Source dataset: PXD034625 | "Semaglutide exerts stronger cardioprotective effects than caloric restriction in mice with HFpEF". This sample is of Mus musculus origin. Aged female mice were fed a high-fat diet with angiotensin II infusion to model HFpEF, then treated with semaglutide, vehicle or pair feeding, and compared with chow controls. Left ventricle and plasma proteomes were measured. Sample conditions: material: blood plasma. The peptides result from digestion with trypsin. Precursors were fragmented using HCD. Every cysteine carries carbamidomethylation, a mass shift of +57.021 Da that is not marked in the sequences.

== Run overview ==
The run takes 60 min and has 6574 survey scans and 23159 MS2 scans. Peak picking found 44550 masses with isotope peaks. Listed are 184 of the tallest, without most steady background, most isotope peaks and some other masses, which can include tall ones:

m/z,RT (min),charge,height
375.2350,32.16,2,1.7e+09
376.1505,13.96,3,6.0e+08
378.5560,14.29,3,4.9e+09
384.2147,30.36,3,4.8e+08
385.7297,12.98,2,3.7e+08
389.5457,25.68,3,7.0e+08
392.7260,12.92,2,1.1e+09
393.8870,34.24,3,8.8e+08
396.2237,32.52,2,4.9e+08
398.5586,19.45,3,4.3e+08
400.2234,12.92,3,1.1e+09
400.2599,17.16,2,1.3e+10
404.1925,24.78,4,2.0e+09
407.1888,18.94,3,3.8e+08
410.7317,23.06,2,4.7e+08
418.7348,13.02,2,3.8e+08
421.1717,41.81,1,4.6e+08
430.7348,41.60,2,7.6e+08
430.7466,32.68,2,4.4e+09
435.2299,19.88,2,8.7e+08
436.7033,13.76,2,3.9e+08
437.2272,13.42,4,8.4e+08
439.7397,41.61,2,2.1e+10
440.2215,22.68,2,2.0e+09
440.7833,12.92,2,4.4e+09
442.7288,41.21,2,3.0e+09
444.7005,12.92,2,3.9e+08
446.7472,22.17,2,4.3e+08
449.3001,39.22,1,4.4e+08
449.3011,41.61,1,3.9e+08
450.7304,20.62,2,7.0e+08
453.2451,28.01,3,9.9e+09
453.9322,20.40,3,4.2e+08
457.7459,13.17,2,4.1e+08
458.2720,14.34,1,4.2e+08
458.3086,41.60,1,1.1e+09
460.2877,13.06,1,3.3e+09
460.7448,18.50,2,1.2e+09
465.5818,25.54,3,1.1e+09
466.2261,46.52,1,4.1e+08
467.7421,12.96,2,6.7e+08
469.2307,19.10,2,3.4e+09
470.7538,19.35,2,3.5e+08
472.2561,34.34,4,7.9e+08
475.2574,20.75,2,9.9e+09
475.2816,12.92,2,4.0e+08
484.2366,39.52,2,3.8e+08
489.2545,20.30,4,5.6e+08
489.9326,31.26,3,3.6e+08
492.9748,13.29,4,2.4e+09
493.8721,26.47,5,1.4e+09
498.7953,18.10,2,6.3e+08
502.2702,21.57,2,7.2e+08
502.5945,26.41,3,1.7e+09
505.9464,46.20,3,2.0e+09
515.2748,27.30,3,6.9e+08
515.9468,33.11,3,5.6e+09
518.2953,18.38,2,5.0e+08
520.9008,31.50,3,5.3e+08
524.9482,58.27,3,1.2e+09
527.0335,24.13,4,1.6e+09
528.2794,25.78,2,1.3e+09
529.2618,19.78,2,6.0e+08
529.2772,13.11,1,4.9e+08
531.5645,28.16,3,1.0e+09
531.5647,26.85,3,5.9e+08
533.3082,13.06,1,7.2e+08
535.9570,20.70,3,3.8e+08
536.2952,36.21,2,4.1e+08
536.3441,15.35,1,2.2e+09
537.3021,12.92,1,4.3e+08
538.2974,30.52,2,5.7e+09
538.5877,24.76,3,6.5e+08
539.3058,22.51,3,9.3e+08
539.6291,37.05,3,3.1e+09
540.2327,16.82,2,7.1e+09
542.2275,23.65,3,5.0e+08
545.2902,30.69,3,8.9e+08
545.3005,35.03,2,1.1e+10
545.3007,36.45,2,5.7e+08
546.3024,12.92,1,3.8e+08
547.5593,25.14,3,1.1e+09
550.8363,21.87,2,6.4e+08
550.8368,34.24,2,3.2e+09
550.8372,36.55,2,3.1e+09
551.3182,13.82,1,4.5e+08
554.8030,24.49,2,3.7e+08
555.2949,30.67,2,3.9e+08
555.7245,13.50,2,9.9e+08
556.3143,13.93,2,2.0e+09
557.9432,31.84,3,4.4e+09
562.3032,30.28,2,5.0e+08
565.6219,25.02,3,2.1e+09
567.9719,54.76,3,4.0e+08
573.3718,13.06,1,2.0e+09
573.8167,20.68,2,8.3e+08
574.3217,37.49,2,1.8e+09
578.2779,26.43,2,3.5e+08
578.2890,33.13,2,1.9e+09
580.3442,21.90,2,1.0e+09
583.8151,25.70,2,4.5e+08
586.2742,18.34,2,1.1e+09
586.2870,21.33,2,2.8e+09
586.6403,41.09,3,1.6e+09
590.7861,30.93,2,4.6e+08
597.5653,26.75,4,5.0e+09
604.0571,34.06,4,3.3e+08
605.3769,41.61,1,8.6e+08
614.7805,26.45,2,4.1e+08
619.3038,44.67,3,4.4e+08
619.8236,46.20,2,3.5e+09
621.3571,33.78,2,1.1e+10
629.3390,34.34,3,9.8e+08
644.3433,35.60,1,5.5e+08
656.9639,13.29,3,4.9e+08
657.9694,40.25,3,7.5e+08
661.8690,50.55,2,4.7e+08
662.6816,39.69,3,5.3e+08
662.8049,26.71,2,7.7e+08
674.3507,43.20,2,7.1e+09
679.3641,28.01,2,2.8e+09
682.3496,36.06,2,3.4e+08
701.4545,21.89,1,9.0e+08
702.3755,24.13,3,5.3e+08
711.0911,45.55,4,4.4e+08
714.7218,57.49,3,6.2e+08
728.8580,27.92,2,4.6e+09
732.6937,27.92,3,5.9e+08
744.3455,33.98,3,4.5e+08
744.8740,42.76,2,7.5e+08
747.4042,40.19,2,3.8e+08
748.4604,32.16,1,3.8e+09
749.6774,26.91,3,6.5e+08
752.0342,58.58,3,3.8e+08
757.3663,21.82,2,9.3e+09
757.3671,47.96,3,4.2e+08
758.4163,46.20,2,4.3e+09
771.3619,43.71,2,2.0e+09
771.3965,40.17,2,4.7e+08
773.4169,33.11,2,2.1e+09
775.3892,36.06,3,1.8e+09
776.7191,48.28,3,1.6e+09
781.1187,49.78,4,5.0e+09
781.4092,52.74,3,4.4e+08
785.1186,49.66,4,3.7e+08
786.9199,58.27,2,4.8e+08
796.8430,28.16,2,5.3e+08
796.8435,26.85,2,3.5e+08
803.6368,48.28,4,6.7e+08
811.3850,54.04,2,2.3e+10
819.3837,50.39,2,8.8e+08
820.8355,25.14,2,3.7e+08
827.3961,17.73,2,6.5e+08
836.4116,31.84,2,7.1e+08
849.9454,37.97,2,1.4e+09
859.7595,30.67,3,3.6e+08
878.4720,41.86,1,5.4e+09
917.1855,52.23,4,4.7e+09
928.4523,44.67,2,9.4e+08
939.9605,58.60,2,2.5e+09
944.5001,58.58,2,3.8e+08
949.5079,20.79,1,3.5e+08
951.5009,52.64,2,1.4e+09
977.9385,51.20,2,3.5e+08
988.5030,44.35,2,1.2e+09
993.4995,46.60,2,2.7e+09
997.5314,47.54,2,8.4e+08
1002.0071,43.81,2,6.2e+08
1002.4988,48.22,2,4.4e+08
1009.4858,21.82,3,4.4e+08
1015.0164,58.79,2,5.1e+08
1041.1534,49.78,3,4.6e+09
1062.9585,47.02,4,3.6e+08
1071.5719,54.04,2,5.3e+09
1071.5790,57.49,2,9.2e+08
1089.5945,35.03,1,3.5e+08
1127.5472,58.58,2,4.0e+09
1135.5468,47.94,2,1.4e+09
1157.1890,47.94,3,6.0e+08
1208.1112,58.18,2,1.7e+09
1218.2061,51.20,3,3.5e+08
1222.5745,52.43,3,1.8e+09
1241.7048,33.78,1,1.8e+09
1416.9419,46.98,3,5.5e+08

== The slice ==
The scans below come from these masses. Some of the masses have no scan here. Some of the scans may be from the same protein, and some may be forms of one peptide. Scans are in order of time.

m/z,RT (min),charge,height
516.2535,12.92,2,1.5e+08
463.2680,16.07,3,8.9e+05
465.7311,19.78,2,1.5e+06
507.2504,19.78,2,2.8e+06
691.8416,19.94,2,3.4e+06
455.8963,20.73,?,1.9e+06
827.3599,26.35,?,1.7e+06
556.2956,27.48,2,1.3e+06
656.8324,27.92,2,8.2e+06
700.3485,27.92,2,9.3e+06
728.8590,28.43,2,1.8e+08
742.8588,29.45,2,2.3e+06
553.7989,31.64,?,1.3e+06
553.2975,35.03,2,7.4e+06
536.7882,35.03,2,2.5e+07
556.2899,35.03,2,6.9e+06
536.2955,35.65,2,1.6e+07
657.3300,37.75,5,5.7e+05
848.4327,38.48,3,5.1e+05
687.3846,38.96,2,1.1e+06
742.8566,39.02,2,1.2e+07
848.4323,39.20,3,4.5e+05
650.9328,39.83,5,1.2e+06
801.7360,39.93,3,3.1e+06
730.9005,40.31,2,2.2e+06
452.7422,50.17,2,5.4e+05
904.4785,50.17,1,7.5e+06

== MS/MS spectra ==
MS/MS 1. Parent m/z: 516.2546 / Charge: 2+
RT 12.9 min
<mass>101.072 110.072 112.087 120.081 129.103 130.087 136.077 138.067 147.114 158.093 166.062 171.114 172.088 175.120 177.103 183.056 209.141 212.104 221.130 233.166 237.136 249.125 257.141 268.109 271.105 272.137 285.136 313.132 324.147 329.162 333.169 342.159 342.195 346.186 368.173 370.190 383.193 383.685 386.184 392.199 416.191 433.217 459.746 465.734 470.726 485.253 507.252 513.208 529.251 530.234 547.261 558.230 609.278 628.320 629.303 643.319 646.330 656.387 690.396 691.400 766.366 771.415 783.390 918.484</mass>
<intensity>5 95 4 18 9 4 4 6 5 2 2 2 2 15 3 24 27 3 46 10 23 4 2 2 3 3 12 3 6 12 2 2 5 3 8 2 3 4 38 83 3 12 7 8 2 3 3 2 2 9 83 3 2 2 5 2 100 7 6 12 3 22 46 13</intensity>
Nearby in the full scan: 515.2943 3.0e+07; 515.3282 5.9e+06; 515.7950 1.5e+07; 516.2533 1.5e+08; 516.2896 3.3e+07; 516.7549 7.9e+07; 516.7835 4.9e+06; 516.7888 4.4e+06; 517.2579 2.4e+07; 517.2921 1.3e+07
Interpreted peaks:
ion	m/z
y(1) +R	175.120
y(3) +GN	346.186
y(4) +S	433.217
y(5) +N	547.261
y(6) +V	646.330
y(7) +H	783.390
y(7)^2	392.199
y(8)^2 +F	465.734
b(2) +TF	249.125
b(3) +H	386.184
b(4) +V	485.253
y(1)-17	158.093
y(2)-17	272.137
y(3)-17	329.162
y(4)-17	416.191
y(5)-18	529.251
y(5)-17	530.234
y(6)-18	628.320
y(6)-17	629.303
y(7)-17	766.366
y(7)-18^2	383.193
y(7)-17^2	383.685
b(3)-18	368.173
a(2)	221.130
precursor-18^2	507.252
int. HV-28	209.141
int. HV	237.136
int. FH-28	257.141
int. FH	285.136
imm. H	110.072
imm. R-17	112.087
imm. F	120.081
Rank 1: TFHVNSGNR
Assignment confidence: 99%
Source protein: Pregnancy zone protein (Pzp, Q61838)

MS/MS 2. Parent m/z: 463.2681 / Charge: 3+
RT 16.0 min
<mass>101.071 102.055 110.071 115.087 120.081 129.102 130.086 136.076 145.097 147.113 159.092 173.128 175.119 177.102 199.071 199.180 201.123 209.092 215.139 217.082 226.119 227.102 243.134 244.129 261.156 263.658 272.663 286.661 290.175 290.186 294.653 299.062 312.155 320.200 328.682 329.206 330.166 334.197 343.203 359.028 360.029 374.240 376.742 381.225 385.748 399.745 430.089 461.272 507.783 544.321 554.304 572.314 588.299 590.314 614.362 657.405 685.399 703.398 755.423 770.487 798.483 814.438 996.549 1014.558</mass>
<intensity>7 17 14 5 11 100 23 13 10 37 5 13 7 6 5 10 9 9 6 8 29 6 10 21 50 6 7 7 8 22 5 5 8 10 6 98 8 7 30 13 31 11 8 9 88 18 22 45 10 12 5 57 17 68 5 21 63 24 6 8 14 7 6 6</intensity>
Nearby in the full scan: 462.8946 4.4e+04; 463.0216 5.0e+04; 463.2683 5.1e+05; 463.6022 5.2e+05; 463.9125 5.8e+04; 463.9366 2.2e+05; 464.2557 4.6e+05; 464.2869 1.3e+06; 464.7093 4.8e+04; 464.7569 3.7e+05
Interpreted peaks:
ion	m/z
y(1) +K	147.113
y(2) +N	261.156
y(3) +L	374.240
y(4) +S	461.272
y(5) +E	590.314
y(6) +L	703.398
b(5)	572.314
b(5)^2	286.661
b(6) +L	685.399
b(6)^2	343.203
b(7) +L	798.483
b(7)^2	399.745
b(9) +ES	1014.558
b(9)^2	507.783
y(1)-18	129.102
y(1)-17	130.086
y(2)-17	244.129
b(5)-18	554.304
b(6)-18^2	334.197
b(9)-18	996.549
a(5)	544.321
a(6)	657.405
a(7)	770.487
int. SL-28	173.128
int. SE-18	199.071
int. SL	201.123
int. EL-28	215.139
int. SE	217.082
int. EL	243.134
int. SEL-18	312.155
int. SEL	330.166
imm. E	102.055
Rank 1: AKRSELLESLNK
Assignment confidence: 99%
Source protein: Pregnancy zone protein (Pzp, Q61838)

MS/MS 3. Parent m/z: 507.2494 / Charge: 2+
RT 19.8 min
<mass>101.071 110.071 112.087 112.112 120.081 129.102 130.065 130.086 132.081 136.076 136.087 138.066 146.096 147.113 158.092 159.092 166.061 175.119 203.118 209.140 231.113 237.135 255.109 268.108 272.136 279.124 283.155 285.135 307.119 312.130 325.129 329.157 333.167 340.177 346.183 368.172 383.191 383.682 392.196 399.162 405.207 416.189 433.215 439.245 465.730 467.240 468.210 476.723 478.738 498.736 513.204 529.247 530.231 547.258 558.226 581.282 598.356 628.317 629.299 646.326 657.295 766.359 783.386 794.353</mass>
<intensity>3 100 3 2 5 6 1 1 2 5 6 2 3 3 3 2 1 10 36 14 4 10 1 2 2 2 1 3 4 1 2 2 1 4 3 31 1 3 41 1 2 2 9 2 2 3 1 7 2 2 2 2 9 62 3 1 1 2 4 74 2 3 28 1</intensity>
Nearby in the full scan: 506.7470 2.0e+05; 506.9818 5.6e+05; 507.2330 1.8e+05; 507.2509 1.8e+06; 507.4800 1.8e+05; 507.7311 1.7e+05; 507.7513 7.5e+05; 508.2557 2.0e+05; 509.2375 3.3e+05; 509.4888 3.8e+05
Compared with scan 1, this peptide measures about 18.01 Da lighter. Recurring here: that scan's y(1), y(3), y(4), y(5), y(6), y(7), y(7)^2 and y(8)^2. Moved by the same mass: that scan's b(2) to 231.113, b(3) to 368.172, b(4) to 467.240.
Interpreted peaks:
ion	m/z
y(1) +R	175.119
y(3) +GN	346.183
y(4) +S	433.215
y(5) +N	547.258
y(6) +V	646.326
y(7) +H	783.386
y(7)^2	392.196
y(8)^2 +F	465.730
b(2) +T[-18.0106]F	231.113
b(3) +H	368.172
b(4) +V	467.240
b(5) +N	581.282
y(1)-17	158.092
y(2)-17	272.136
y(3)-17	329.157
y(4)-17	416.189
y(5)-18	529.247
y(5)-17	530.231
y(6)-18	628.317
y(6)-17	629.299
y(7)-17	766.359
y(7)-18^2	383.191
y(7)-17^2	383.682
a(2)	203.118
a(3)	340.177
a(4)	439.245
precursor-17^2	498.736
int. HV-28	209.140
int. HV	237.135
int. FH	285.135
imm. H	110.071
imm. R-17	112.087
imm. F	120.081
Rank 1: T[-18.0106]FHVNSGNR
Assignment confidence: 90%
Source protein: Pregnancy zone protein (Pzp, Q61838)

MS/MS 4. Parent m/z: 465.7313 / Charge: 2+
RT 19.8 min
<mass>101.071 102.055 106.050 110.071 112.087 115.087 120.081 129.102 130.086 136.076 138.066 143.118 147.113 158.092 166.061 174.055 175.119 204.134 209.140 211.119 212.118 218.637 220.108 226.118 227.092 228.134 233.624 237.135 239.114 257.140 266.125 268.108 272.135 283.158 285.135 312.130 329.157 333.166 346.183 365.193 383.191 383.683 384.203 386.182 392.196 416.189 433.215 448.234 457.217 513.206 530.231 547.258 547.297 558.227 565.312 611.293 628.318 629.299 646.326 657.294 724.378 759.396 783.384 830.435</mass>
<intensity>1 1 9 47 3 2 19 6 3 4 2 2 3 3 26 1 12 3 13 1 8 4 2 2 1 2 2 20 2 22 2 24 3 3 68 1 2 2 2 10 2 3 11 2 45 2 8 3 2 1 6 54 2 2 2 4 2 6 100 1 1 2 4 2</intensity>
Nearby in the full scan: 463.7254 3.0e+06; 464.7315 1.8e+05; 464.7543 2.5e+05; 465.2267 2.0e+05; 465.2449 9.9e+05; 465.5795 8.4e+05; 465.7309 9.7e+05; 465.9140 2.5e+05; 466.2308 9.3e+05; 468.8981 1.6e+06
Against scan 1, the neutral mass is about 101.05 Da lighter. The peaks in common include that scan's y(1), y(3), y(4), y(5), y(6), y(7) and y(7)^2. Shifted by that mass: that scan's b(3) to 285.135 (b(2) here), b(4) to 384.203 (b(3) here).
Interpreted peaks:
ion	m/z
y(1) +R	175.119
y(3) +GN	346.183
y(4) +S	433.215
y(5) +N	547.258
y(6) +V	646.326
y(7) +H	783.384
y(7)^2	392.196
b(2) +FH	285.135
b(3) +V	384.203
y(1)-17	158.092
y(2)-17	272.135
y(3)-17	329.157
y(4)-17	416.189
y(5)-17	530.231
y(6)-18	628.318
y(6)-17	629.299
y(7)-18^2	383.191
y(7)-17^2	383.683
a(2)	257.140
precursor-17^2	457.217
int. HV-28	209.140
int. HV	237.135
imm. H	110.071
imm. R-17	112.087
imm. F	120.081
Rank 1: FHVNSGNR
Assignment confidence: 99%
Source protein: Pregnancy zone protein (Pzp, Q61838)

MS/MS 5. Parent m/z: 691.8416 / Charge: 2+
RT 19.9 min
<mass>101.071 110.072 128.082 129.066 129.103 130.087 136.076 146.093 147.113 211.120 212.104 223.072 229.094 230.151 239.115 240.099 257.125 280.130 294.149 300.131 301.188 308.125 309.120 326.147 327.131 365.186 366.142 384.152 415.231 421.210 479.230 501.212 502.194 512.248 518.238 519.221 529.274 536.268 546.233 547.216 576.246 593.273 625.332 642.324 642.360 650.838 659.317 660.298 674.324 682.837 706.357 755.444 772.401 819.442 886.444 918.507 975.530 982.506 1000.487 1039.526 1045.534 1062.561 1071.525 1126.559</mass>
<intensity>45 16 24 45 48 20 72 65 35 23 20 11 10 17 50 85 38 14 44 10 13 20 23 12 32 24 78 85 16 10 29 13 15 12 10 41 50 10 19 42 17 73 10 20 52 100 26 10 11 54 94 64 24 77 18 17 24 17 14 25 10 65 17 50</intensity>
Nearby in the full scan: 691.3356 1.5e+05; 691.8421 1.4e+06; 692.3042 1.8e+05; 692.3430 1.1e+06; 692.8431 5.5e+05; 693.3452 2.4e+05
Interpreted peaks:
ion	m/z
y(1) +K	147.113
y(2) +M[+15.9949]	294.149
y(3) +A	365.186
y(4) +N	479.230
y(5) +N	593.273
y(6) +L	706.357
y(7) +L	819.442
y(8) +Y	982.506
y(9) +G	1039.526
y(10) +S	1126.559
b(2) +QQ	257.125
y(1)-18	129.103
y(1)-17	130.087
y(2)-64	230.151
y(3)-64	301.188
y(4)-64	415.231
y(5)-64	529.274
y(5)-17	576.246
y(6)-64	642.360
y(7)-64	755.444
y(8)-64	918.507
y(9)-64	975.530
y(10)-64	1062.561
b(2)-18	239.115
b(2)-17	240.099
b(3)-18	326.147
b(3)-17	327.131
b(4)-17	384.152
b(5)-18	546.233
b(5)-17	547.216
b(6)-18	659.317
b(6)-17	660.298
b(7)-18	772.401
b(8)-18	886.444
b(9)-18	1000.487
b(10)-18	1071.525
a(1)	101.071
precursor-18^2	682.837
int. NN	229.094
int. NNA	300.131
int. SGY	308.125
int. SGYL	421.210
imm. Y	136.076
Rank 1: QQSGYLLNNAM[+15.9949]K
Assignment confidence: 99%
Source protein: Pregnancy zone protein (Pzp, Q61838)

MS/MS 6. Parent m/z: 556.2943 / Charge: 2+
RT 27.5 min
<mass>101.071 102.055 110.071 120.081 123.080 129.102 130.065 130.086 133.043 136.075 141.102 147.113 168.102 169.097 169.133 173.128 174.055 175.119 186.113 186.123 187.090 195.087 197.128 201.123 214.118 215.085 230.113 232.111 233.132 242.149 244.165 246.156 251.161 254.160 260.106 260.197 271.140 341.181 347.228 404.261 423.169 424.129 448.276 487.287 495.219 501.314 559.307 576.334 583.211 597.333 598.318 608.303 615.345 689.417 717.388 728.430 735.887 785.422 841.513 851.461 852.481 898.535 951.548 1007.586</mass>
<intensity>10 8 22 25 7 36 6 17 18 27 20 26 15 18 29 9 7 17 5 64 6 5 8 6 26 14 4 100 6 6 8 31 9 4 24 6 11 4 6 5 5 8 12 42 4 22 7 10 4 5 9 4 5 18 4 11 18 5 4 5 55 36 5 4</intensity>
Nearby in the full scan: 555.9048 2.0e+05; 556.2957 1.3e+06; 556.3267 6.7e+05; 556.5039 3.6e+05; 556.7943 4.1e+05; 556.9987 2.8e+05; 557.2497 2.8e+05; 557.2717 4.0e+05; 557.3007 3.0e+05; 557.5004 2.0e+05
Interpreted peaks:
ion	m/z
y(1) +K	147.113
y(2) +L	260.197
y(3) +S	347.228
y(4) +T	448.276
y(5) +Q	576.334
y(6) +L	689.417
y(7) +Y	852.481
y(8) +V	951.548
b(2) +CV	260.106
b(3) +Y	423.169
y(1)-18	129.102
y(1)-17	130.086
y(5)-17	559.307
a(1)	133.043
a(2)	232.111
imm. Q	101.071
imm. Y	136.075
Rank 1: CVYLQTSLK
Assignment confidence: 99%
Source protein: Pregnancy zone protein (Pzp, Q61838) (or a close relative)

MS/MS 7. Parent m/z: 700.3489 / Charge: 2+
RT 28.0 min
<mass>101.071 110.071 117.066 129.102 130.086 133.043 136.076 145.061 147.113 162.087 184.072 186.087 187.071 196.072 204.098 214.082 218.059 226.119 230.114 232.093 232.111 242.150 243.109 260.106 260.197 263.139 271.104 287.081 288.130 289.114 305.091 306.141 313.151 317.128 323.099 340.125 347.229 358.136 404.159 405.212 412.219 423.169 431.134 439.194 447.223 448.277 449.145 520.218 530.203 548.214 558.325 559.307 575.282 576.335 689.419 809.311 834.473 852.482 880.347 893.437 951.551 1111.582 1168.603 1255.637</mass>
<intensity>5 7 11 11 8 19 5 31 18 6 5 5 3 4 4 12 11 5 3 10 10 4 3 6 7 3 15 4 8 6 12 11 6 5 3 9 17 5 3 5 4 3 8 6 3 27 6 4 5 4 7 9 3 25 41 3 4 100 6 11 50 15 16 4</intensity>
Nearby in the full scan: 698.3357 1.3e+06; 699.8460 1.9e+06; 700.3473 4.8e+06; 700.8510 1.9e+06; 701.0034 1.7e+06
Compared with scan 6, this peptide measures about 288.11 Da heavier. Recurring here: that scan's y(1), y(2), y(3), y(4), y(5), y(6), y(7) and y(8). Shifted by that mass: that scan's b(2) to 548.214 (b(6) here).
Interpreted peaks:
ion	m/z
y(1) +K	147.113
y(2) +L	260.197
y(3) +S	347.229
y(4) +T	448.277
y(5) +Q	576.335
y(6) +L	689.419
y(7) +Y	852.482
y(8) +V	951.551
y(9) +C	1111.582
y(10) +G	1168.603
y(11) +S	1255.637
b(2) +SG	145.061
b(3) +S	232.093
b(4) +G	289.114
b(5) +C	449.145
b(6) +V	548.214
y(1)-18	129.102
y(1)-17	130.086
y(5)-18	558.325
y(5)-17	559.307
y(7)-18	834.473
b(3)-18	214.082
b(4)-18	271.104
b(5)-18	431.134
b(6)-18	530.203
a(2)	117.066
a(3)	204.098
a(6)	520.218
int. GC	218.059
int. QT	230.114
int. CV-28	232.111
int. LQ	242.150
int. CV	260.106
int. VY	263.139
int. SGC-18	287.081
int. SGC	305.091
int. GCV	317.128
int. SGCV	404.159
int. YLQ	405.212
int. CVY	423.169
imm. Q	101.071
imm. C(cam)	133.043
imm. Y	136.076
Rank 1: SGSGCVYLQTSLK
Assignment confidence: 99%
Source protein: Pregnancy zone protein (Pzp, Q61838)

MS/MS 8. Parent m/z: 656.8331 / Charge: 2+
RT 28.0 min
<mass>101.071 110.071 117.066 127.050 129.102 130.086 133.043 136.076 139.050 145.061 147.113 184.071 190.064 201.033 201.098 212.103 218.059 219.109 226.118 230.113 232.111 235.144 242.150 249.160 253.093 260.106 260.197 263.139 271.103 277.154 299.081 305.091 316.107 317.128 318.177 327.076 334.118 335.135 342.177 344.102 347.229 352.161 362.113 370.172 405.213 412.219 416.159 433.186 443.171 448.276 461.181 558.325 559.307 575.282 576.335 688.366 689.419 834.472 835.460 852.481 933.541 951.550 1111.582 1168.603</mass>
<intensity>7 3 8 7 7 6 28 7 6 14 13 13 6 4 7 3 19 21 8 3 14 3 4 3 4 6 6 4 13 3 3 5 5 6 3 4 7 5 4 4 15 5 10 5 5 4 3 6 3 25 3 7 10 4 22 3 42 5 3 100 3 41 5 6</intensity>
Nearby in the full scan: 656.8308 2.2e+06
Compared with scan 7, this peptide measures about 87.03 Da lighter. The two peak together, so the shorter may have broken off the longer in the ion source. Recurring here: scan 7's y(3), y(4), y(5), y(6), y(7), y(8), y(9) and y(10). Moved by the same mass: that scan's b(3) to 145.061 (b(2) here), b(5) to 362.113 (b(4) here), b(6) to 461.181 (b(5) here).
Interpreted peaks:
ion	m/z
y(1) +K	147.113
y(2) +L	260.197
y(3) +S	347.229
y(4) +T	448.276
y(5) +Q	576.335
y(6) +L	689.419
y(7) +Y	852.481
y(8) +V	951.550
y(9) +C	1111.582
y(10) +G	1168.603
b(2) +GS	145.061
b(4) +GC	362.113
b(5) +V	461.181
y(1)-18	129.102
y(1)-17	130.086
y(5)-18	558.325
y(5)-17	559.307
y(7)-18	834.472
y(7)-17	835.460
y(8)-18	933.541
b(2)-18	127.050
b(3)-18	184.071
b(4)-18	344.102
b(5)-18	443.171
a(2)	117.066
a(4)	334.118
a(5)	433.186
int. GC-28	190.064
int. QT-18	212.103
int. GC	218.059
int. QT	230.113
int. CV-28	232.111
int. VY-28	235.144
int. LQ	242.150
int. YL-28	249.160
int. CV	260.106
int. VY	263.139
int. YL	277.154
int. SGC	305.091
int. GCV	317.128
int. YLQ	405.213
imm. Q	101.071
imm. C(cam)	133.043
imm. Y	136.076
Rank 1: GSGCVYLQTSLK
Assignment confidence: 99%
Source protein: Pregnancy zone protein (Pzp, Q61838)

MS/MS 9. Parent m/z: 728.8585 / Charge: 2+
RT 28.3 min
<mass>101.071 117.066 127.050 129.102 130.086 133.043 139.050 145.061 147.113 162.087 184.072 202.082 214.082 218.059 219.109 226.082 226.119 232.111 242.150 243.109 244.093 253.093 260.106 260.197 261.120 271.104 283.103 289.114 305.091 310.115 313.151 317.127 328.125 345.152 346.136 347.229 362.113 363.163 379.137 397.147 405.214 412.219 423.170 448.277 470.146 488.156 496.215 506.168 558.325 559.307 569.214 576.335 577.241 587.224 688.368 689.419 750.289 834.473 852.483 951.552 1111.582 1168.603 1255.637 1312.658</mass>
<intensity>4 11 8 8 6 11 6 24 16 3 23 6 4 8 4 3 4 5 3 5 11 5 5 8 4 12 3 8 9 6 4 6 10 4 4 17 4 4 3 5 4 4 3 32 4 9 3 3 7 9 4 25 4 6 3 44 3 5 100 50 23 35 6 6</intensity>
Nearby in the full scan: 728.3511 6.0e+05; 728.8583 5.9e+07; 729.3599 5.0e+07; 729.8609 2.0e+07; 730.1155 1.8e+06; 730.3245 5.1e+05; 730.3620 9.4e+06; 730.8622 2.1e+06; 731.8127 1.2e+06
Compared with scan 7, this peptide measures about 57.02 Da heavier. Recurring here: that scan's y(4), y(5), y(6), y(7), y(8), y(9), y(10) and y(11). Shifted by that mass: scan 7's b(2) to 202.082 (b(3) here), b(3) to 289.114 (b(4) here), b(4) to 346.136 (b(5) here), b(5) to 506.168 (b(6) here).
Interpreted peaks:
ion	m/z
y(1) +K	147.113
y(2) +L	260.197
y(3) +S	347.229
y(4) +T	448.277
y(5) +Q	576.335
y(6) +L	689.419
y(7) +Y	852.483
y(8) +V	951.552
y(9) +C	1111.582
y(10) +G	1168.603
y(11) +S	1255.637
y(12) +G	1312.658
b(2) +GS	145.061
b(3) +G	202.082
b(4) +S	289.114
b(5) +G	346.136
b(6) +C	506.168
y(1)-18	129.102
y(1)-17	130.086
y(5)-18	558.325
y(5)-17	559.307
y(7)-18	834.473
b(2)-18	127.050
b(3)-18	184.072
b(4)-18	271.104
b(5)-18	328.125
b(6)-18	488.156
b(7)-18	587.224
b(8)-18	750.289
a(2)	117.066
a(4)	261.120
int. GC	218.059
int. CV-28	232.111
int. LQ	242.150
int. CV	260.106
int. SGC	305.091
int. GCV	317.127
int. GSGC	362.113
int. YLQ	405.214
int. CVY	423.170
imm. Q	101.071
imm. C(cam)	133.043
Rank 1: GSGSGCVYLQTSLK
Assignment confidence: 99%
Source protein: Pregnancy zone protein (Pzp, Q61838)

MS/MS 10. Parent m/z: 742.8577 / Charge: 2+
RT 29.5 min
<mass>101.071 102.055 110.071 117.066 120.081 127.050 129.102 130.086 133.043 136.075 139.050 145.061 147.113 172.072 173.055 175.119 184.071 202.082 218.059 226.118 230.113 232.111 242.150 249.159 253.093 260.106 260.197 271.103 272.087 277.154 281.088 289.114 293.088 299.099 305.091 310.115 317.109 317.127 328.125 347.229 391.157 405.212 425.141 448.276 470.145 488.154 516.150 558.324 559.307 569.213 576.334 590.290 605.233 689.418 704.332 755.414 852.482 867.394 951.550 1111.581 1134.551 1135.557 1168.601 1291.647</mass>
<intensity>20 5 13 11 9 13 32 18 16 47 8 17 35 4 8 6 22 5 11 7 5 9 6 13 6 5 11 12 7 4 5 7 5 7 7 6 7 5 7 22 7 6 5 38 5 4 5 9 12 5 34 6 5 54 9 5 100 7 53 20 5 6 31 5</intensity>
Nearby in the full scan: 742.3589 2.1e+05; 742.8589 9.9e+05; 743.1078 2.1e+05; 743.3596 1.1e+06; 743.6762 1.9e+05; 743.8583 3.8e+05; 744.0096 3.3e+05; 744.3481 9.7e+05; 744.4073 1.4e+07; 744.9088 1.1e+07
Compared with scan 9, this peptide measures about 28.00 Da heavier. The peaks in common include that scan's y(3), y(4), y(5), y(6), y(7), y(8), y(9) and y(10). Moved by the same mass: scan 9's b(4) to 317.109.
Interpreted peaks:
ion	m/z
y(1) +K	147.113
y(2) +L	260.197
y(3) +S	347.229
y(4) +T	448.276
y(5) +Q	576.334
y(6) +L	689.418
y(7) +Y	852.482
y(8) +V	951.550
y(9) +C	1111.581
y(10) +G	1168.601
b(2) +GS	145.061
b(3) +G	202.082
b(4) +S[+27.9949]	317.109
y(1)-18	129.102
y(1)-17	130.086
y(5)-18	558.324
y(5)-17	559.307
b(2)-18	127.050
b(3)-18	184.071
b(4)-18	299.099
b(6)-18	516.150
a(2)	117.066
a(4)	289.114
int. GS[+27.9949]	173.055
int. GC	218.059
int. QT	230.113
int. CV-28	232.111
int. LQ	242.150
int. YL-28	249.159
int. CV	260.106
int. YL	277.154
int. GCV	317.127
int. YLQ	405.212
imm. Q	101.071
imm. C(cam)	133.043
imm. Y	136.075
Rank 1: GSGS[+27.9949]GCVYLQTSLK
Assignment confidence: 90%
Source protein: Pregnancy zone protein (Pzp, Q61838)

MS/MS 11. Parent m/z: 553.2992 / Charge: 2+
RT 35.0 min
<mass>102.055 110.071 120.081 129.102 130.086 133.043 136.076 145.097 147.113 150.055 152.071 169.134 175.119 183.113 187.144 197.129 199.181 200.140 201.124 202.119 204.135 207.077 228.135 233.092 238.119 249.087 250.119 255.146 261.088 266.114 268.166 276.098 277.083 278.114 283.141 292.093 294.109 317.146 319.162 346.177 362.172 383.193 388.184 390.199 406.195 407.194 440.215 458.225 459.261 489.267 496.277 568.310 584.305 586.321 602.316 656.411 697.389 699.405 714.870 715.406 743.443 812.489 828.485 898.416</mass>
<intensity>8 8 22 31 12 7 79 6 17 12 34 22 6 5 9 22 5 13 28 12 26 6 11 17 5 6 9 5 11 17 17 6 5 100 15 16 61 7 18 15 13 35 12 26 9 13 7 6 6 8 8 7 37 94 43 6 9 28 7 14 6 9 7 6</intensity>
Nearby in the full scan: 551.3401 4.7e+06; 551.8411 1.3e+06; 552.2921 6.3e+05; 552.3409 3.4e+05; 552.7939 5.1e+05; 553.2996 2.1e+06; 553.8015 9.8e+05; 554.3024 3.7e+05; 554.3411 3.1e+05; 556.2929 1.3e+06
Interpreted peaks: no assignments
Rank 1: not identified

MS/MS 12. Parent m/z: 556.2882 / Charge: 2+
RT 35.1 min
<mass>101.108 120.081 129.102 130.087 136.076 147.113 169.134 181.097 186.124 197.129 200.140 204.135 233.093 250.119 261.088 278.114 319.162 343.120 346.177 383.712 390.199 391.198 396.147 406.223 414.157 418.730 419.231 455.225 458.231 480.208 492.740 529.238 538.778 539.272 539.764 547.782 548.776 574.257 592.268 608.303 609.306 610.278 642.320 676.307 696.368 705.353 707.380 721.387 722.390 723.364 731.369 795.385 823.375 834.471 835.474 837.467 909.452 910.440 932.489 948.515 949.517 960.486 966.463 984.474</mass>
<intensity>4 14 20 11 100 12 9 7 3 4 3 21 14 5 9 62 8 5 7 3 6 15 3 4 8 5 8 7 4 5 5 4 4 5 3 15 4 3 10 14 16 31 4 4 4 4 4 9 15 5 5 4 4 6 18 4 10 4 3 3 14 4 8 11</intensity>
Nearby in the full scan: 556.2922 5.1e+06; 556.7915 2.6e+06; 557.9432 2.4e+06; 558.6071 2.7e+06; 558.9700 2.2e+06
Interpreted peaks: no assignments
Rank 1: unassigned

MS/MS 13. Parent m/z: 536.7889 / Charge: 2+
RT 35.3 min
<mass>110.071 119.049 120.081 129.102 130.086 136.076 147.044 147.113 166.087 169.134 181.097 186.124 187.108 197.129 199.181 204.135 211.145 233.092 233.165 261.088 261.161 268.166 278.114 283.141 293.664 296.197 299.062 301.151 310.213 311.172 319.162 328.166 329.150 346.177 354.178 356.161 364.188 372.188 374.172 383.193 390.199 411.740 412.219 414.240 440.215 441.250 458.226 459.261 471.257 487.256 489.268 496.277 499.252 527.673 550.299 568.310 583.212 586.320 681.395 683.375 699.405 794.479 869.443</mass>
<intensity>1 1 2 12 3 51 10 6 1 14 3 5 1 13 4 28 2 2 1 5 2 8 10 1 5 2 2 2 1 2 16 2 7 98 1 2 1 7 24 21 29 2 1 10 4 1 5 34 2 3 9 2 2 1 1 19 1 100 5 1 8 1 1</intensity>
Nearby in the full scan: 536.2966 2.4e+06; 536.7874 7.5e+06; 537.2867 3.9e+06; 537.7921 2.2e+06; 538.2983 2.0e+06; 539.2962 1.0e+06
Interpreted peaks:
ion	m/z
y(1) +K	147.113
y(2) +G	204.135
y(3) +D	319.162
y(4) +A	390.199
y(5) +V	489.268
y(6) +P	586.320
y(6)^2	293.664
y(7) +L	699.405
b(2) +YN[-17.0265]	261.088
b(3) +I	374.172
b(4) +L	487.256
b(6) +PV	683.375
b(8) +AD	869.443
y(1)-18	129.102
y(1)-17	130.086
y(2)-18	186.124
y(2)-17	187.108
y(3)-18	301.151
y(4)-18	372.188
y(5)-18	471.257
y(6)-18	568.310
y(7)-18	681.395
y(8)-18	794.479
b(3)-18	356.161
a(2)	233.092
a(3)	346.177
a(4)	459.261
int. PV-28	169.134
int. PV	197.129
int. LP	211.145
int. PVA	268.166
int. LPV	310.213
int. PVAD	383.193
int. PVADG	440.215
imm. Y	136.076
Rank 1: YN[-17.0265]ILPVADGK
Assignment confidence: 65%
Source protein: Pregnancy zone protein (Pzp, Q61838), if the peptide is right

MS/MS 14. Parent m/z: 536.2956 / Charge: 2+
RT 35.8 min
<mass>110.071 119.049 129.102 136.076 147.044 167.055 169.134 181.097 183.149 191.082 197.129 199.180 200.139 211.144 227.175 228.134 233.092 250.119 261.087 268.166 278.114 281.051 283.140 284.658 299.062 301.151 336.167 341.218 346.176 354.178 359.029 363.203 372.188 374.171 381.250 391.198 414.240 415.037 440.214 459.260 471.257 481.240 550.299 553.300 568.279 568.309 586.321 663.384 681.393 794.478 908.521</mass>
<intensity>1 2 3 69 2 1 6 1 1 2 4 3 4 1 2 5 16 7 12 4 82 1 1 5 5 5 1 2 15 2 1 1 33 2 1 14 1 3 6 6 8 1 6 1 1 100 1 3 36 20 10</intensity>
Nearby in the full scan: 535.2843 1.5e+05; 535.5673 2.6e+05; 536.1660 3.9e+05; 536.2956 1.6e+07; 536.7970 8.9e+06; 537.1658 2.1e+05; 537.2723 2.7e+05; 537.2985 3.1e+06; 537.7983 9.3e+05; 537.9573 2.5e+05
Interpreted peaks:
ion	m/z
y(3) +D[-18.0106]GK	301.151
y(4) +A	372.188
y(5) +V	471.257
y(6) +P	568.309
y(6)^2	284.658
y(7) +L	681.393
y(8) +I	794.478
y(9) +N	908.521
b(2) +YN	278.114
b(3) +I	391.198
y(1)-18	129.102
y(3)-18	283.140
y(4)-18	354.178
y(6)-18	550.299
y(7)-18	663.384
b(2)-17	261.087
b(3)-17	374.171
a(2)	250.119
a(3)	363.203
int. PV-28	169.134
int. LP-28	183.149
int. PV	197.129
int. IL-28	199.180
int. NI-28	200.139
int. LP	211.144
int. IL	227.175
int. NI	228.134
int. PVA	268.166
int. NIL	341.218
int. LPVA	381.250
imm. Y	136.076
Rank 1: YNILPVAD[-18.0106]GK
Assignment confidence: 90%
Source protein: Pregnancy zone protein (Pzp, Q61838)

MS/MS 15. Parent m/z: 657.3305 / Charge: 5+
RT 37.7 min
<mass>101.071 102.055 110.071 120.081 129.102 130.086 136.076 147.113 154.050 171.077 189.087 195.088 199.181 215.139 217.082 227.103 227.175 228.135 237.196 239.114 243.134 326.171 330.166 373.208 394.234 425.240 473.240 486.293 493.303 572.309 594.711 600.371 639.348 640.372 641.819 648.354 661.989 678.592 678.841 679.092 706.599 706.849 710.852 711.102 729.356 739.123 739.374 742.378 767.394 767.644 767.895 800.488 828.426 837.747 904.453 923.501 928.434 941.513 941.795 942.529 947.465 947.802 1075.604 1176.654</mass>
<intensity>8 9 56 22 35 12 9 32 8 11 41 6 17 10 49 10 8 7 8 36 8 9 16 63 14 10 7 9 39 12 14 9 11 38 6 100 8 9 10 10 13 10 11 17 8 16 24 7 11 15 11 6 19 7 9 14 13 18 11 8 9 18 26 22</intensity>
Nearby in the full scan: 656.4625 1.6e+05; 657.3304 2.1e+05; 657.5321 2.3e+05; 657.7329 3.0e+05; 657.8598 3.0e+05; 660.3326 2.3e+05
Interpreted peaks:
ion	m/z
y(1) +K	147.113
y(10)^2	641.819
y(15)^2	928.434
y(16)^3 +K	661.989
y(21)^3	837.747
y(23)^3 +SL	904.453
y(24)^3 +E	947.465
b(2) +SE	217.082
b(3) +L	330.166
y(1)-18	129.102
y(1)-17	130.086
b(4)-18	425.240
a(2)	189.087
imm. Q	101.071
imm. E	102.055
imm. H	110.071
y(24)^3+i	947.802
Rank 1: SELLESLNKDAVKEEDSLHW[+31.9898]QRPGDVQK
Assignment confidence: 35%
Source protein: Pregnancy zone protein (Pzp, Q61838), if the peptide is right

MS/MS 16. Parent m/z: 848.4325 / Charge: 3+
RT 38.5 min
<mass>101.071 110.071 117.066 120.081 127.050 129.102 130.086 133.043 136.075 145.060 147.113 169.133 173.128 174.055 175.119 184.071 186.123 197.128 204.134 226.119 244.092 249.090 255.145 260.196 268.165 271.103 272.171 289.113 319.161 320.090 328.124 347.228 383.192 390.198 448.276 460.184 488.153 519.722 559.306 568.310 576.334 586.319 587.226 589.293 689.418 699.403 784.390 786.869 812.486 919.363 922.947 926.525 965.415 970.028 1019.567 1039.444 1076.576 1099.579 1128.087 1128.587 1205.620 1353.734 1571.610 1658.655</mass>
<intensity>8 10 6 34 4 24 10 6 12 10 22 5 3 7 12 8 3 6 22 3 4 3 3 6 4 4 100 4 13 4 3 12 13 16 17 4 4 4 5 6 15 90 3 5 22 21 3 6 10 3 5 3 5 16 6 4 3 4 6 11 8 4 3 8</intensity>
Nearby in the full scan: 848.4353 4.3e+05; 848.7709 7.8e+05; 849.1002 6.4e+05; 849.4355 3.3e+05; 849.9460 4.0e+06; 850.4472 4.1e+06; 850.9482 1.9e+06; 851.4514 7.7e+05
Interpreted peaks: no assignments
Rank 1: no confident match

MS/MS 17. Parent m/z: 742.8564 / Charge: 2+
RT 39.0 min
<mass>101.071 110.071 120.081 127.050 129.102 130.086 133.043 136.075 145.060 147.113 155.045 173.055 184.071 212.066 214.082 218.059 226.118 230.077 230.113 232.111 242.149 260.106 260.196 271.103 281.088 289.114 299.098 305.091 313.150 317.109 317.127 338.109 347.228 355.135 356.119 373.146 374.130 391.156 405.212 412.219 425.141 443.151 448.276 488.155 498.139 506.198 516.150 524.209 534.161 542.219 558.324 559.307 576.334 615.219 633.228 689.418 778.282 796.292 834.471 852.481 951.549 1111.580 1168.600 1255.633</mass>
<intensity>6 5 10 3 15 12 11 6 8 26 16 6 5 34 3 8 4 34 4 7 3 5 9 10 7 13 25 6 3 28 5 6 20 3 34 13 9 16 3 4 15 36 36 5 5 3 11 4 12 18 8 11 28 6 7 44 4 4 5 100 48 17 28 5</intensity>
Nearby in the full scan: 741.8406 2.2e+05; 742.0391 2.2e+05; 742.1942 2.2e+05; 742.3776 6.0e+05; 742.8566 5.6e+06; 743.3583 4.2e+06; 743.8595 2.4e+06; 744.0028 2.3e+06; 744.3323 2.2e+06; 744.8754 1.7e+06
The same precursor as scan 10, but 9 min later. A modification may sit on another residue here, which would move the fragments between the two sites. Recurring here: scan 10's y(3), y(4), y(5), y(6), y(7), y(8), y(9) and y(10).
Interpreted peaks:
ion	m/z
y(1) +K	147.113
y(2) +L	260.196
y(3) +S	347.228
y(4) +T	448.276
y(5) +Q	576.334
y(6) +L	689.418
y(7) +Y	852.481
y(8) +V	951.549
y(9) +C	1111.580
y(10) +G	1168.600
y(11) +S	1255.633
b(2) +[+27.9949]-GS	173.055
b(3) +G	230.077
b(4) +S	317.109
b(5) +G	374.130
b(6) +C	534.161
b(7) +V	633.228
b(8) +Y	796.292
y(1)-18	129.102
y(1)-17	130.086
y(5)-18	558.324
y(5)-17	559.307
y(7)-18	834.471
b(2)-18	155.045
b(3)-18	212.066
b(4)-18	299.098
b(5)-18	356.119
b(6)-18	516.150
b(7)-18	615.219
b(8)-18	778.282
a(2)	145.060
a(4)	289.114
int. GC	218.059
int. QT	230.113
int. CV-28	232.111
int. LQ	242.149
int. CV	260.106
int. SGC	305.091
int. GCV	317.127
int. YLQ	405.212
imm. Q	101.071
imm. C(cam)	133.043
imm. Y	136.075
Rank 1: [+27.9949]-GSGSGCVYLQTSLK
Assignment confidence: 65%
Other possibilities: GS[+27.9949]GSGCVYLQTSLK, 20%
The peaks do not settle the modification site.
Source protein: Pregnancy zone protein (Pzp, Q61838)

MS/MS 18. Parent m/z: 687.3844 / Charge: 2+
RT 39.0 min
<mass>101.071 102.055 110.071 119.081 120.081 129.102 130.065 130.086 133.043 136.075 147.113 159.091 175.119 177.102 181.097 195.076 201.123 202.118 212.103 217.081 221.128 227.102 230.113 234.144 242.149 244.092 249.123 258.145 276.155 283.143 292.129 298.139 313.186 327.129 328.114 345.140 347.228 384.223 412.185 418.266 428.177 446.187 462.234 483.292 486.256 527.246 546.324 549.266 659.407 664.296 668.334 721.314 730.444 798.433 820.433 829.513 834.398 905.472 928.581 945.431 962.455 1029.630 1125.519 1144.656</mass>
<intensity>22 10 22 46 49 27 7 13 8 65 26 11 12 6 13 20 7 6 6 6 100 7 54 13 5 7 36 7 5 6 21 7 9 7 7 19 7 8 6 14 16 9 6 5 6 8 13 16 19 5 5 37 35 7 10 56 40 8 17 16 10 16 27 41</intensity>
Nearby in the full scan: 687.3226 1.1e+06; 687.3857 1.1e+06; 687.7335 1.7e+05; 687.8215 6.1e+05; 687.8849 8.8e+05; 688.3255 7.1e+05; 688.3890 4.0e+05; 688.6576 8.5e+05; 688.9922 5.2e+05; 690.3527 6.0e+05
Interpreted peaks:
ion	m/z
y(1) +K	147.113
y(2) +S	234.144
y(3) +L	347.228
y(4) +A	418.266
y(5) +Q	546.324
y(6) +L	659.407
y(7) +A	730.444
y(8) +V	829.513
y(9) +V	928.581
y(10) +T	1029.630
y(11) +D	1144.656
b(2) +TQ	230.113
b(3) +D	345.140
b(4) +T	446.187
y(1)-18	129.102
y(1)-17	130.086
b(2)-18	212.103
b(3)-18	327.129
b(3)-17	328.114
b(4)-18	428.177
b(5)-18	527.246
a(2)	202.118
int. ALQ	313.186
int. ALQA	384.223
imm. Q	101.071
Rank 1: TQDTVVALQALSK
Assignment confidence: 99%
Source protein: Pregnancy zone protein (Pzp, Q61838)

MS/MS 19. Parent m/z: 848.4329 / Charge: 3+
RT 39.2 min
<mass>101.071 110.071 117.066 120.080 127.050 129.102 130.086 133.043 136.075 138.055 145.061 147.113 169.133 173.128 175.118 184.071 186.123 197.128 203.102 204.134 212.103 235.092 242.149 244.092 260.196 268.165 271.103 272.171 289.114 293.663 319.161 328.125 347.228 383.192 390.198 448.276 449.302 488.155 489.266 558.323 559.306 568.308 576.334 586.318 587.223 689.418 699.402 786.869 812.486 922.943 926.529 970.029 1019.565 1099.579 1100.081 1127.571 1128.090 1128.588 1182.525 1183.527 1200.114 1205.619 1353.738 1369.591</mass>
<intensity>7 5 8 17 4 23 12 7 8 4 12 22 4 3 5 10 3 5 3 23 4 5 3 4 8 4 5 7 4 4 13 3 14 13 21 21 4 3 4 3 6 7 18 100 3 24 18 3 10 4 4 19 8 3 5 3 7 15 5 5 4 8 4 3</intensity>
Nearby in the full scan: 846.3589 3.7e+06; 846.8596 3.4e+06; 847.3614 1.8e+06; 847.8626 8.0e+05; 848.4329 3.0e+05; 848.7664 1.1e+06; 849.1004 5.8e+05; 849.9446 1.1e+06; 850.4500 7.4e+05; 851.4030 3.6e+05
Interpreted peaks: no assignments
Rank 1: not identified

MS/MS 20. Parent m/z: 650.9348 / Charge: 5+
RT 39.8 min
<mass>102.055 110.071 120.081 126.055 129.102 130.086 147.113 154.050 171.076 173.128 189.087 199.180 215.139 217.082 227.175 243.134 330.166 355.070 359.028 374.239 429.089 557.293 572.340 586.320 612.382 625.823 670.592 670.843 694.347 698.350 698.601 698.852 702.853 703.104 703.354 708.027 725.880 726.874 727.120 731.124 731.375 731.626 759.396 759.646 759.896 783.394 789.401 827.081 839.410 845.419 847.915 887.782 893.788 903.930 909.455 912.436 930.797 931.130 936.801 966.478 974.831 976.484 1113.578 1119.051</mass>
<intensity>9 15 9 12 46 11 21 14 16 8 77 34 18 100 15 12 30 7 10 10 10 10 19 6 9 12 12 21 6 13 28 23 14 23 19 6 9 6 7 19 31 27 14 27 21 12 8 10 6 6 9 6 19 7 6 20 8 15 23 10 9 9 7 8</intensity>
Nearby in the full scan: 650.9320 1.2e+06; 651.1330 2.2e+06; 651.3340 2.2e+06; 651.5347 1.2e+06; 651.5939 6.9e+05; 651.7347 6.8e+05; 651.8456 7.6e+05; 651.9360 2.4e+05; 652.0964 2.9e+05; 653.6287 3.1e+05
Interpreted peaks:
ion	m/z
y(1) +K	147.113
y(3) +VQ	374.239
y(9)	1113.578
y(9)^2	557.293
y(10)^2 +H	625.823
y(12)^2 +SL	725.880
y(13)^2 +D	783.394
y(14)^2 +E	847.915
y(15)^2 +E	912.436
y(16)^2 +K	976.484
y(18)^3 +AV	708.027
y(19)^2 +D	1119.051
y(21)^3 +NK	827.081
y(23)^3 +SL	893.788
y(24)^3 +E	936.801
b(2) +SE	217.082
b(3) +L	330.166
y(1)-18	129.102
y(1)-17	130.086
y(15)-17^2	903.930
a(2)	189.087
int. LL-28	199.180
int. EL-28	215.139
int. LL	227.175
int. EL	243.134
imm. E	102.055
imm. H	110.071
Rank 1: SELLESLNKDAVKEEDSLHWQRPGDVQK
Assignment confidence: 99%
Source protein: Pregnancy zone protein (Pzp, Q61838)

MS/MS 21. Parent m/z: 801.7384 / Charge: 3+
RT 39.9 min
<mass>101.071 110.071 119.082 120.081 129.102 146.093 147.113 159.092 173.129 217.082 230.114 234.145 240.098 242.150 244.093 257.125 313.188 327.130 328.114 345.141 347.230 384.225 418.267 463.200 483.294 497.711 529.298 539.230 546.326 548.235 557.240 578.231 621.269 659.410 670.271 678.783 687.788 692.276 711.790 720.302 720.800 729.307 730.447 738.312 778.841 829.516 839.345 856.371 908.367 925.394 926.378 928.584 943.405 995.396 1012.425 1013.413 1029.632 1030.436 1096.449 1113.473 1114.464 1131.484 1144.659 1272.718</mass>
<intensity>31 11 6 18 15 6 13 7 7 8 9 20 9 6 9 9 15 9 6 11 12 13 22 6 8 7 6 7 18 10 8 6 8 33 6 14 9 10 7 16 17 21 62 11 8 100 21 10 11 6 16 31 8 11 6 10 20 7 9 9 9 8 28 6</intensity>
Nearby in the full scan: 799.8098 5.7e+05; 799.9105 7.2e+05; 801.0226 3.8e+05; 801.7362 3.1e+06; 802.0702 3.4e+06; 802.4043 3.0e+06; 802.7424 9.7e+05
Against scan 18, this peptide measures about 1029.44 Da heavier. Shared peaks include that scan's y(4), y(5), y(6), y(7), y(8), y(9), y(10) and y(11).
Interpreted peaks:
ion	m/z
y(1) +K	147.113
y(2) +S	234.145
y(3) +L	347.230
y(4) +A	418.267
y(5) +Q	546.326
y(6) +L	659.410
y(7) +A	730.447
y(8) +V	829.516
y(9) +V	928.584
y(10) +T	1029.632
y(11) +D	1144.659
y(12) +Q	1272.718
b(2) +QQ	257.125
b(8)	856.371
b(9) +S	943.405
b(10) +S	1030.436
b(11) +T	1131.484
b(13)^2 +QD	687.788
b(14)^2 +T	738.312
y(1)-18	129.102
y(5)-17	529.298
b(2)-17	240.098
b(5)-17	578.231
b(7)-17	692.276
b(8)-17	839.345
b(9)-18	925.394
b(9)-17	926.378
b(9)-18^2	463.200
b(10)-18	1012.425
b(10)-17	1013.413
b(11)-18	1113.473
b(11)-17	1114.464
b(11)-18^2	557.240
b(12)-18^2	621.269
b(13)-18^2	678.783
b(14)-18^2	729.307
b(15)-18^2	778.841
a(1)	101.071
int. DT	217.082
int. TQ	230.114
int. LQ	242.150
int. QD	244.093
int. ALQ	313.188
int. TQD-18	327.130
int. TQD	345.141
int. ALQA	384.225
imm. H	110.071
imm. F	120.081
Rank 1: QQNSHGGFSSTQDTVVALQALSK
Assignment confidence: 99%
Source protein: Pregnancy zone protein (Pzp, Q61838)

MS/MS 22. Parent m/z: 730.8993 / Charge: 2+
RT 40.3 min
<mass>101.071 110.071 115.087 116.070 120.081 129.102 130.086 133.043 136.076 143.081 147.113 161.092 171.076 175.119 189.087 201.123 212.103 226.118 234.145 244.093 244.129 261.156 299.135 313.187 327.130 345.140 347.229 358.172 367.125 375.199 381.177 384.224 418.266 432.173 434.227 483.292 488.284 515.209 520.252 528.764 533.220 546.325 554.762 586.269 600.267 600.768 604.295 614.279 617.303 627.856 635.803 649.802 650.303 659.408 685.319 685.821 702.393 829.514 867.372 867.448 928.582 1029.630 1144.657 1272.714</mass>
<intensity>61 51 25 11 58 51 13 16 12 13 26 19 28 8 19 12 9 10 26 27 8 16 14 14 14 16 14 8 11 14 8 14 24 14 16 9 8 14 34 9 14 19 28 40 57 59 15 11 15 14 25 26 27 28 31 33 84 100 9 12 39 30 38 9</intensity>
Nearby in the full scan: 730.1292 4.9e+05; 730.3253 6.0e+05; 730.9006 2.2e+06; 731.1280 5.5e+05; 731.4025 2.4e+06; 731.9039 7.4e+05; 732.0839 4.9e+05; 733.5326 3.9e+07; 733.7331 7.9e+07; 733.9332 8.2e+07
Compared with scan 18, the neutral mass is about 87.03 Da heavier. Shared peaks include scan 18's y(3), y(4), y(5), y(6), y(8), y(9), y(10) and y(11). Moved by the same mass: scan 18's b(3) to 432.173 (b(4) here), b(4) to 533.220 (b(5) here).
Interpreted peaks:
ion	m/z
y(1) +K	147.113
y(2) +S	234.145
y(3) +L	347.229
y(4) +A	418.266
y(5) +Q	546.325
y(6) +L	659.408
y(8) +VA	829.514
y(9) +V	928.582
y(10) +T	1029.630
y(11) +D	1144.657
y(12) +Q	1272.714
b(2) +ST	189.087
b(4) +QD	432.173
b(5) +T	533.220
y(1)-18	129.102
y(1)-17	130.086
y(12)-18^2	627.856
b(2)-18	171.076
b(3)-18	299.135
b(5)-18	515.209
b(6)-18	614.279
a(2)	161.092
int. ALQ	313.187
int. TQD-18	327.130
int. TQD	345.140
int. ALQA	384.224
imm. Q	101.071
Rank 1: STQDTVVALQALSK
Assignment confidence: 99%
Source protein: Pregnancy zone protein (Pzp, Q61838)

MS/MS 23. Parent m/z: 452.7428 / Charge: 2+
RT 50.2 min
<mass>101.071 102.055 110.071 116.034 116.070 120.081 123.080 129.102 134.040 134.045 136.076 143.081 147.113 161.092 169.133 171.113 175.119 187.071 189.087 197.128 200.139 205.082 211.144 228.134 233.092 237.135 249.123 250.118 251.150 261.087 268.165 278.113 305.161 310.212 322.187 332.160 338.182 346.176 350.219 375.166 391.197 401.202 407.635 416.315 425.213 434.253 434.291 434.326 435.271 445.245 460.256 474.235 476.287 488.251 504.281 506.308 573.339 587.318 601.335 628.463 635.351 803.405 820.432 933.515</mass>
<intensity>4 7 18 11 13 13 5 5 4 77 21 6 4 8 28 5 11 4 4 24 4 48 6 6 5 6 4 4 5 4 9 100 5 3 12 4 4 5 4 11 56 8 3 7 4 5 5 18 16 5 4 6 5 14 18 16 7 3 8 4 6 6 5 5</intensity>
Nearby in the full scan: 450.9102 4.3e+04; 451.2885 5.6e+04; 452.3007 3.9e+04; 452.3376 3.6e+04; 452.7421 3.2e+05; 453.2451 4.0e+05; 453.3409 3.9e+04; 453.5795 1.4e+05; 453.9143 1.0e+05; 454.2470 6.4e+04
Relative to scan 14, the neutral mass is about 167.11 Da lighter. Recurring here: scan 14's b(2) and b(3). Moved by the same mass: scan 14's y(3) to 134.045 (y(1) here), y(4) to 205.082 (y(2) here), y(6) to 401.202 (y(4) here).
Interpreted peaks:
ion	m/z
y(1) +D	134.045
y(2) +A	205.082
y(4) +PV	401.202
b(2) +YN	278.113
b(3) +I	391.197
b(4) +L	504.281
b(5) +P	601.335
y(1)-18	116.034
y(2)-18	187.071
b(2)-17	261.087
a(2)	250.118
a(4)	476.287
a(5)	573.339
int. PV-28	169.133
int. VA	171.113
int. PV	197.128
int. NI-28	200.139
int. LP	211.144
int. NI	228.134
int. PVA	268.165
int. LPV	310.212
imm. Y	136.076
Rank 1: YNILPVAD
Assignment confidence: 99%
Source protein: Pregnancy zone protein (Pzp, Q61838)

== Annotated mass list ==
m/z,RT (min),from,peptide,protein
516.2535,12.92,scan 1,TFHVNSGNR,Pzp
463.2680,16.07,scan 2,AKRSELLESLNK,Pzp
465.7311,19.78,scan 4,FHVNSGNR,Pzp
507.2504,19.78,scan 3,T[-18.0106]FHVNSGNR,Pzp
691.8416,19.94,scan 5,QQSGYLLNNAM[+15.9949]K,Pzp
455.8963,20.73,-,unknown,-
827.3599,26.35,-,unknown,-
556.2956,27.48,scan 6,CVYLQTSLK,Pzp (or a close relative)
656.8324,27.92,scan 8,GSGCVYLQTSLK,Pzp
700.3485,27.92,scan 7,SGSGCVYLQTSLK,Pzp
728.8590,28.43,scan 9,GSGSGCVYLQTSLK,Pzp
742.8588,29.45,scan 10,GSGS[+27.9949]GCVYLQTSLK,Pzp
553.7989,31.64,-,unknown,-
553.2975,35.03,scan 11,unknown,-
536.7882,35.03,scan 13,YN[-17.0265]ILPVADGK (uncertain),"Pzp, if the peptide is right"
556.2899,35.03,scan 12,unknown,-
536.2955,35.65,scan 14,YNILPVAD[-18.0106]GK,Pzp
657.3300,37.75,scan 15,SELLESLNKDAVKEEDSLHW[+31.9898]QRPGDVQK (only a guess),"Pzp, if the peptide is right"
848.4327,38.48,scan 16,unknown,-
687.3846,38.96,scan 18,TQDTVVALQALSK,Pzp
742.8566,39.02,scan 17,[+27.9949]-GSGSGCVYLQTSLK (site uncertain),Pzp
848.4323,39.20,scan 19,unknown,-
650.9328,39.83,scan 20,SELLESLNKDAVKEEDSLHWQRPGDVQK,Pzp
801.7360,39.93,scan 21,QQNSHGGFSSTQDTVVALQALSK,Pzp
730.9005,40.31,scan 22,STQDTVVALQALSK,Pzp
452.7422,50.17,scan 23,YNILPVAD,Pzp
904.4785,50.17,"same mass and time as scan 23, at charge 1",YNILPVAD,Pzp

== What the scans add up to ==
- Scans 1, 2, 3, 4, 5, 6, 7, 8, 9, 10, 14, 17, 18, 20, 21, 22 and 23: 14 peptides of Pregnancy zone protein (Pzp, Q61838). These scans cover residues 1094-1105, 1173-1203, 1259-1281, 1307-1315 and 1334-1357 of its 1495 residues. 1 of the peptides could also come from a close relative. Scans 13 and 15 may belong here too.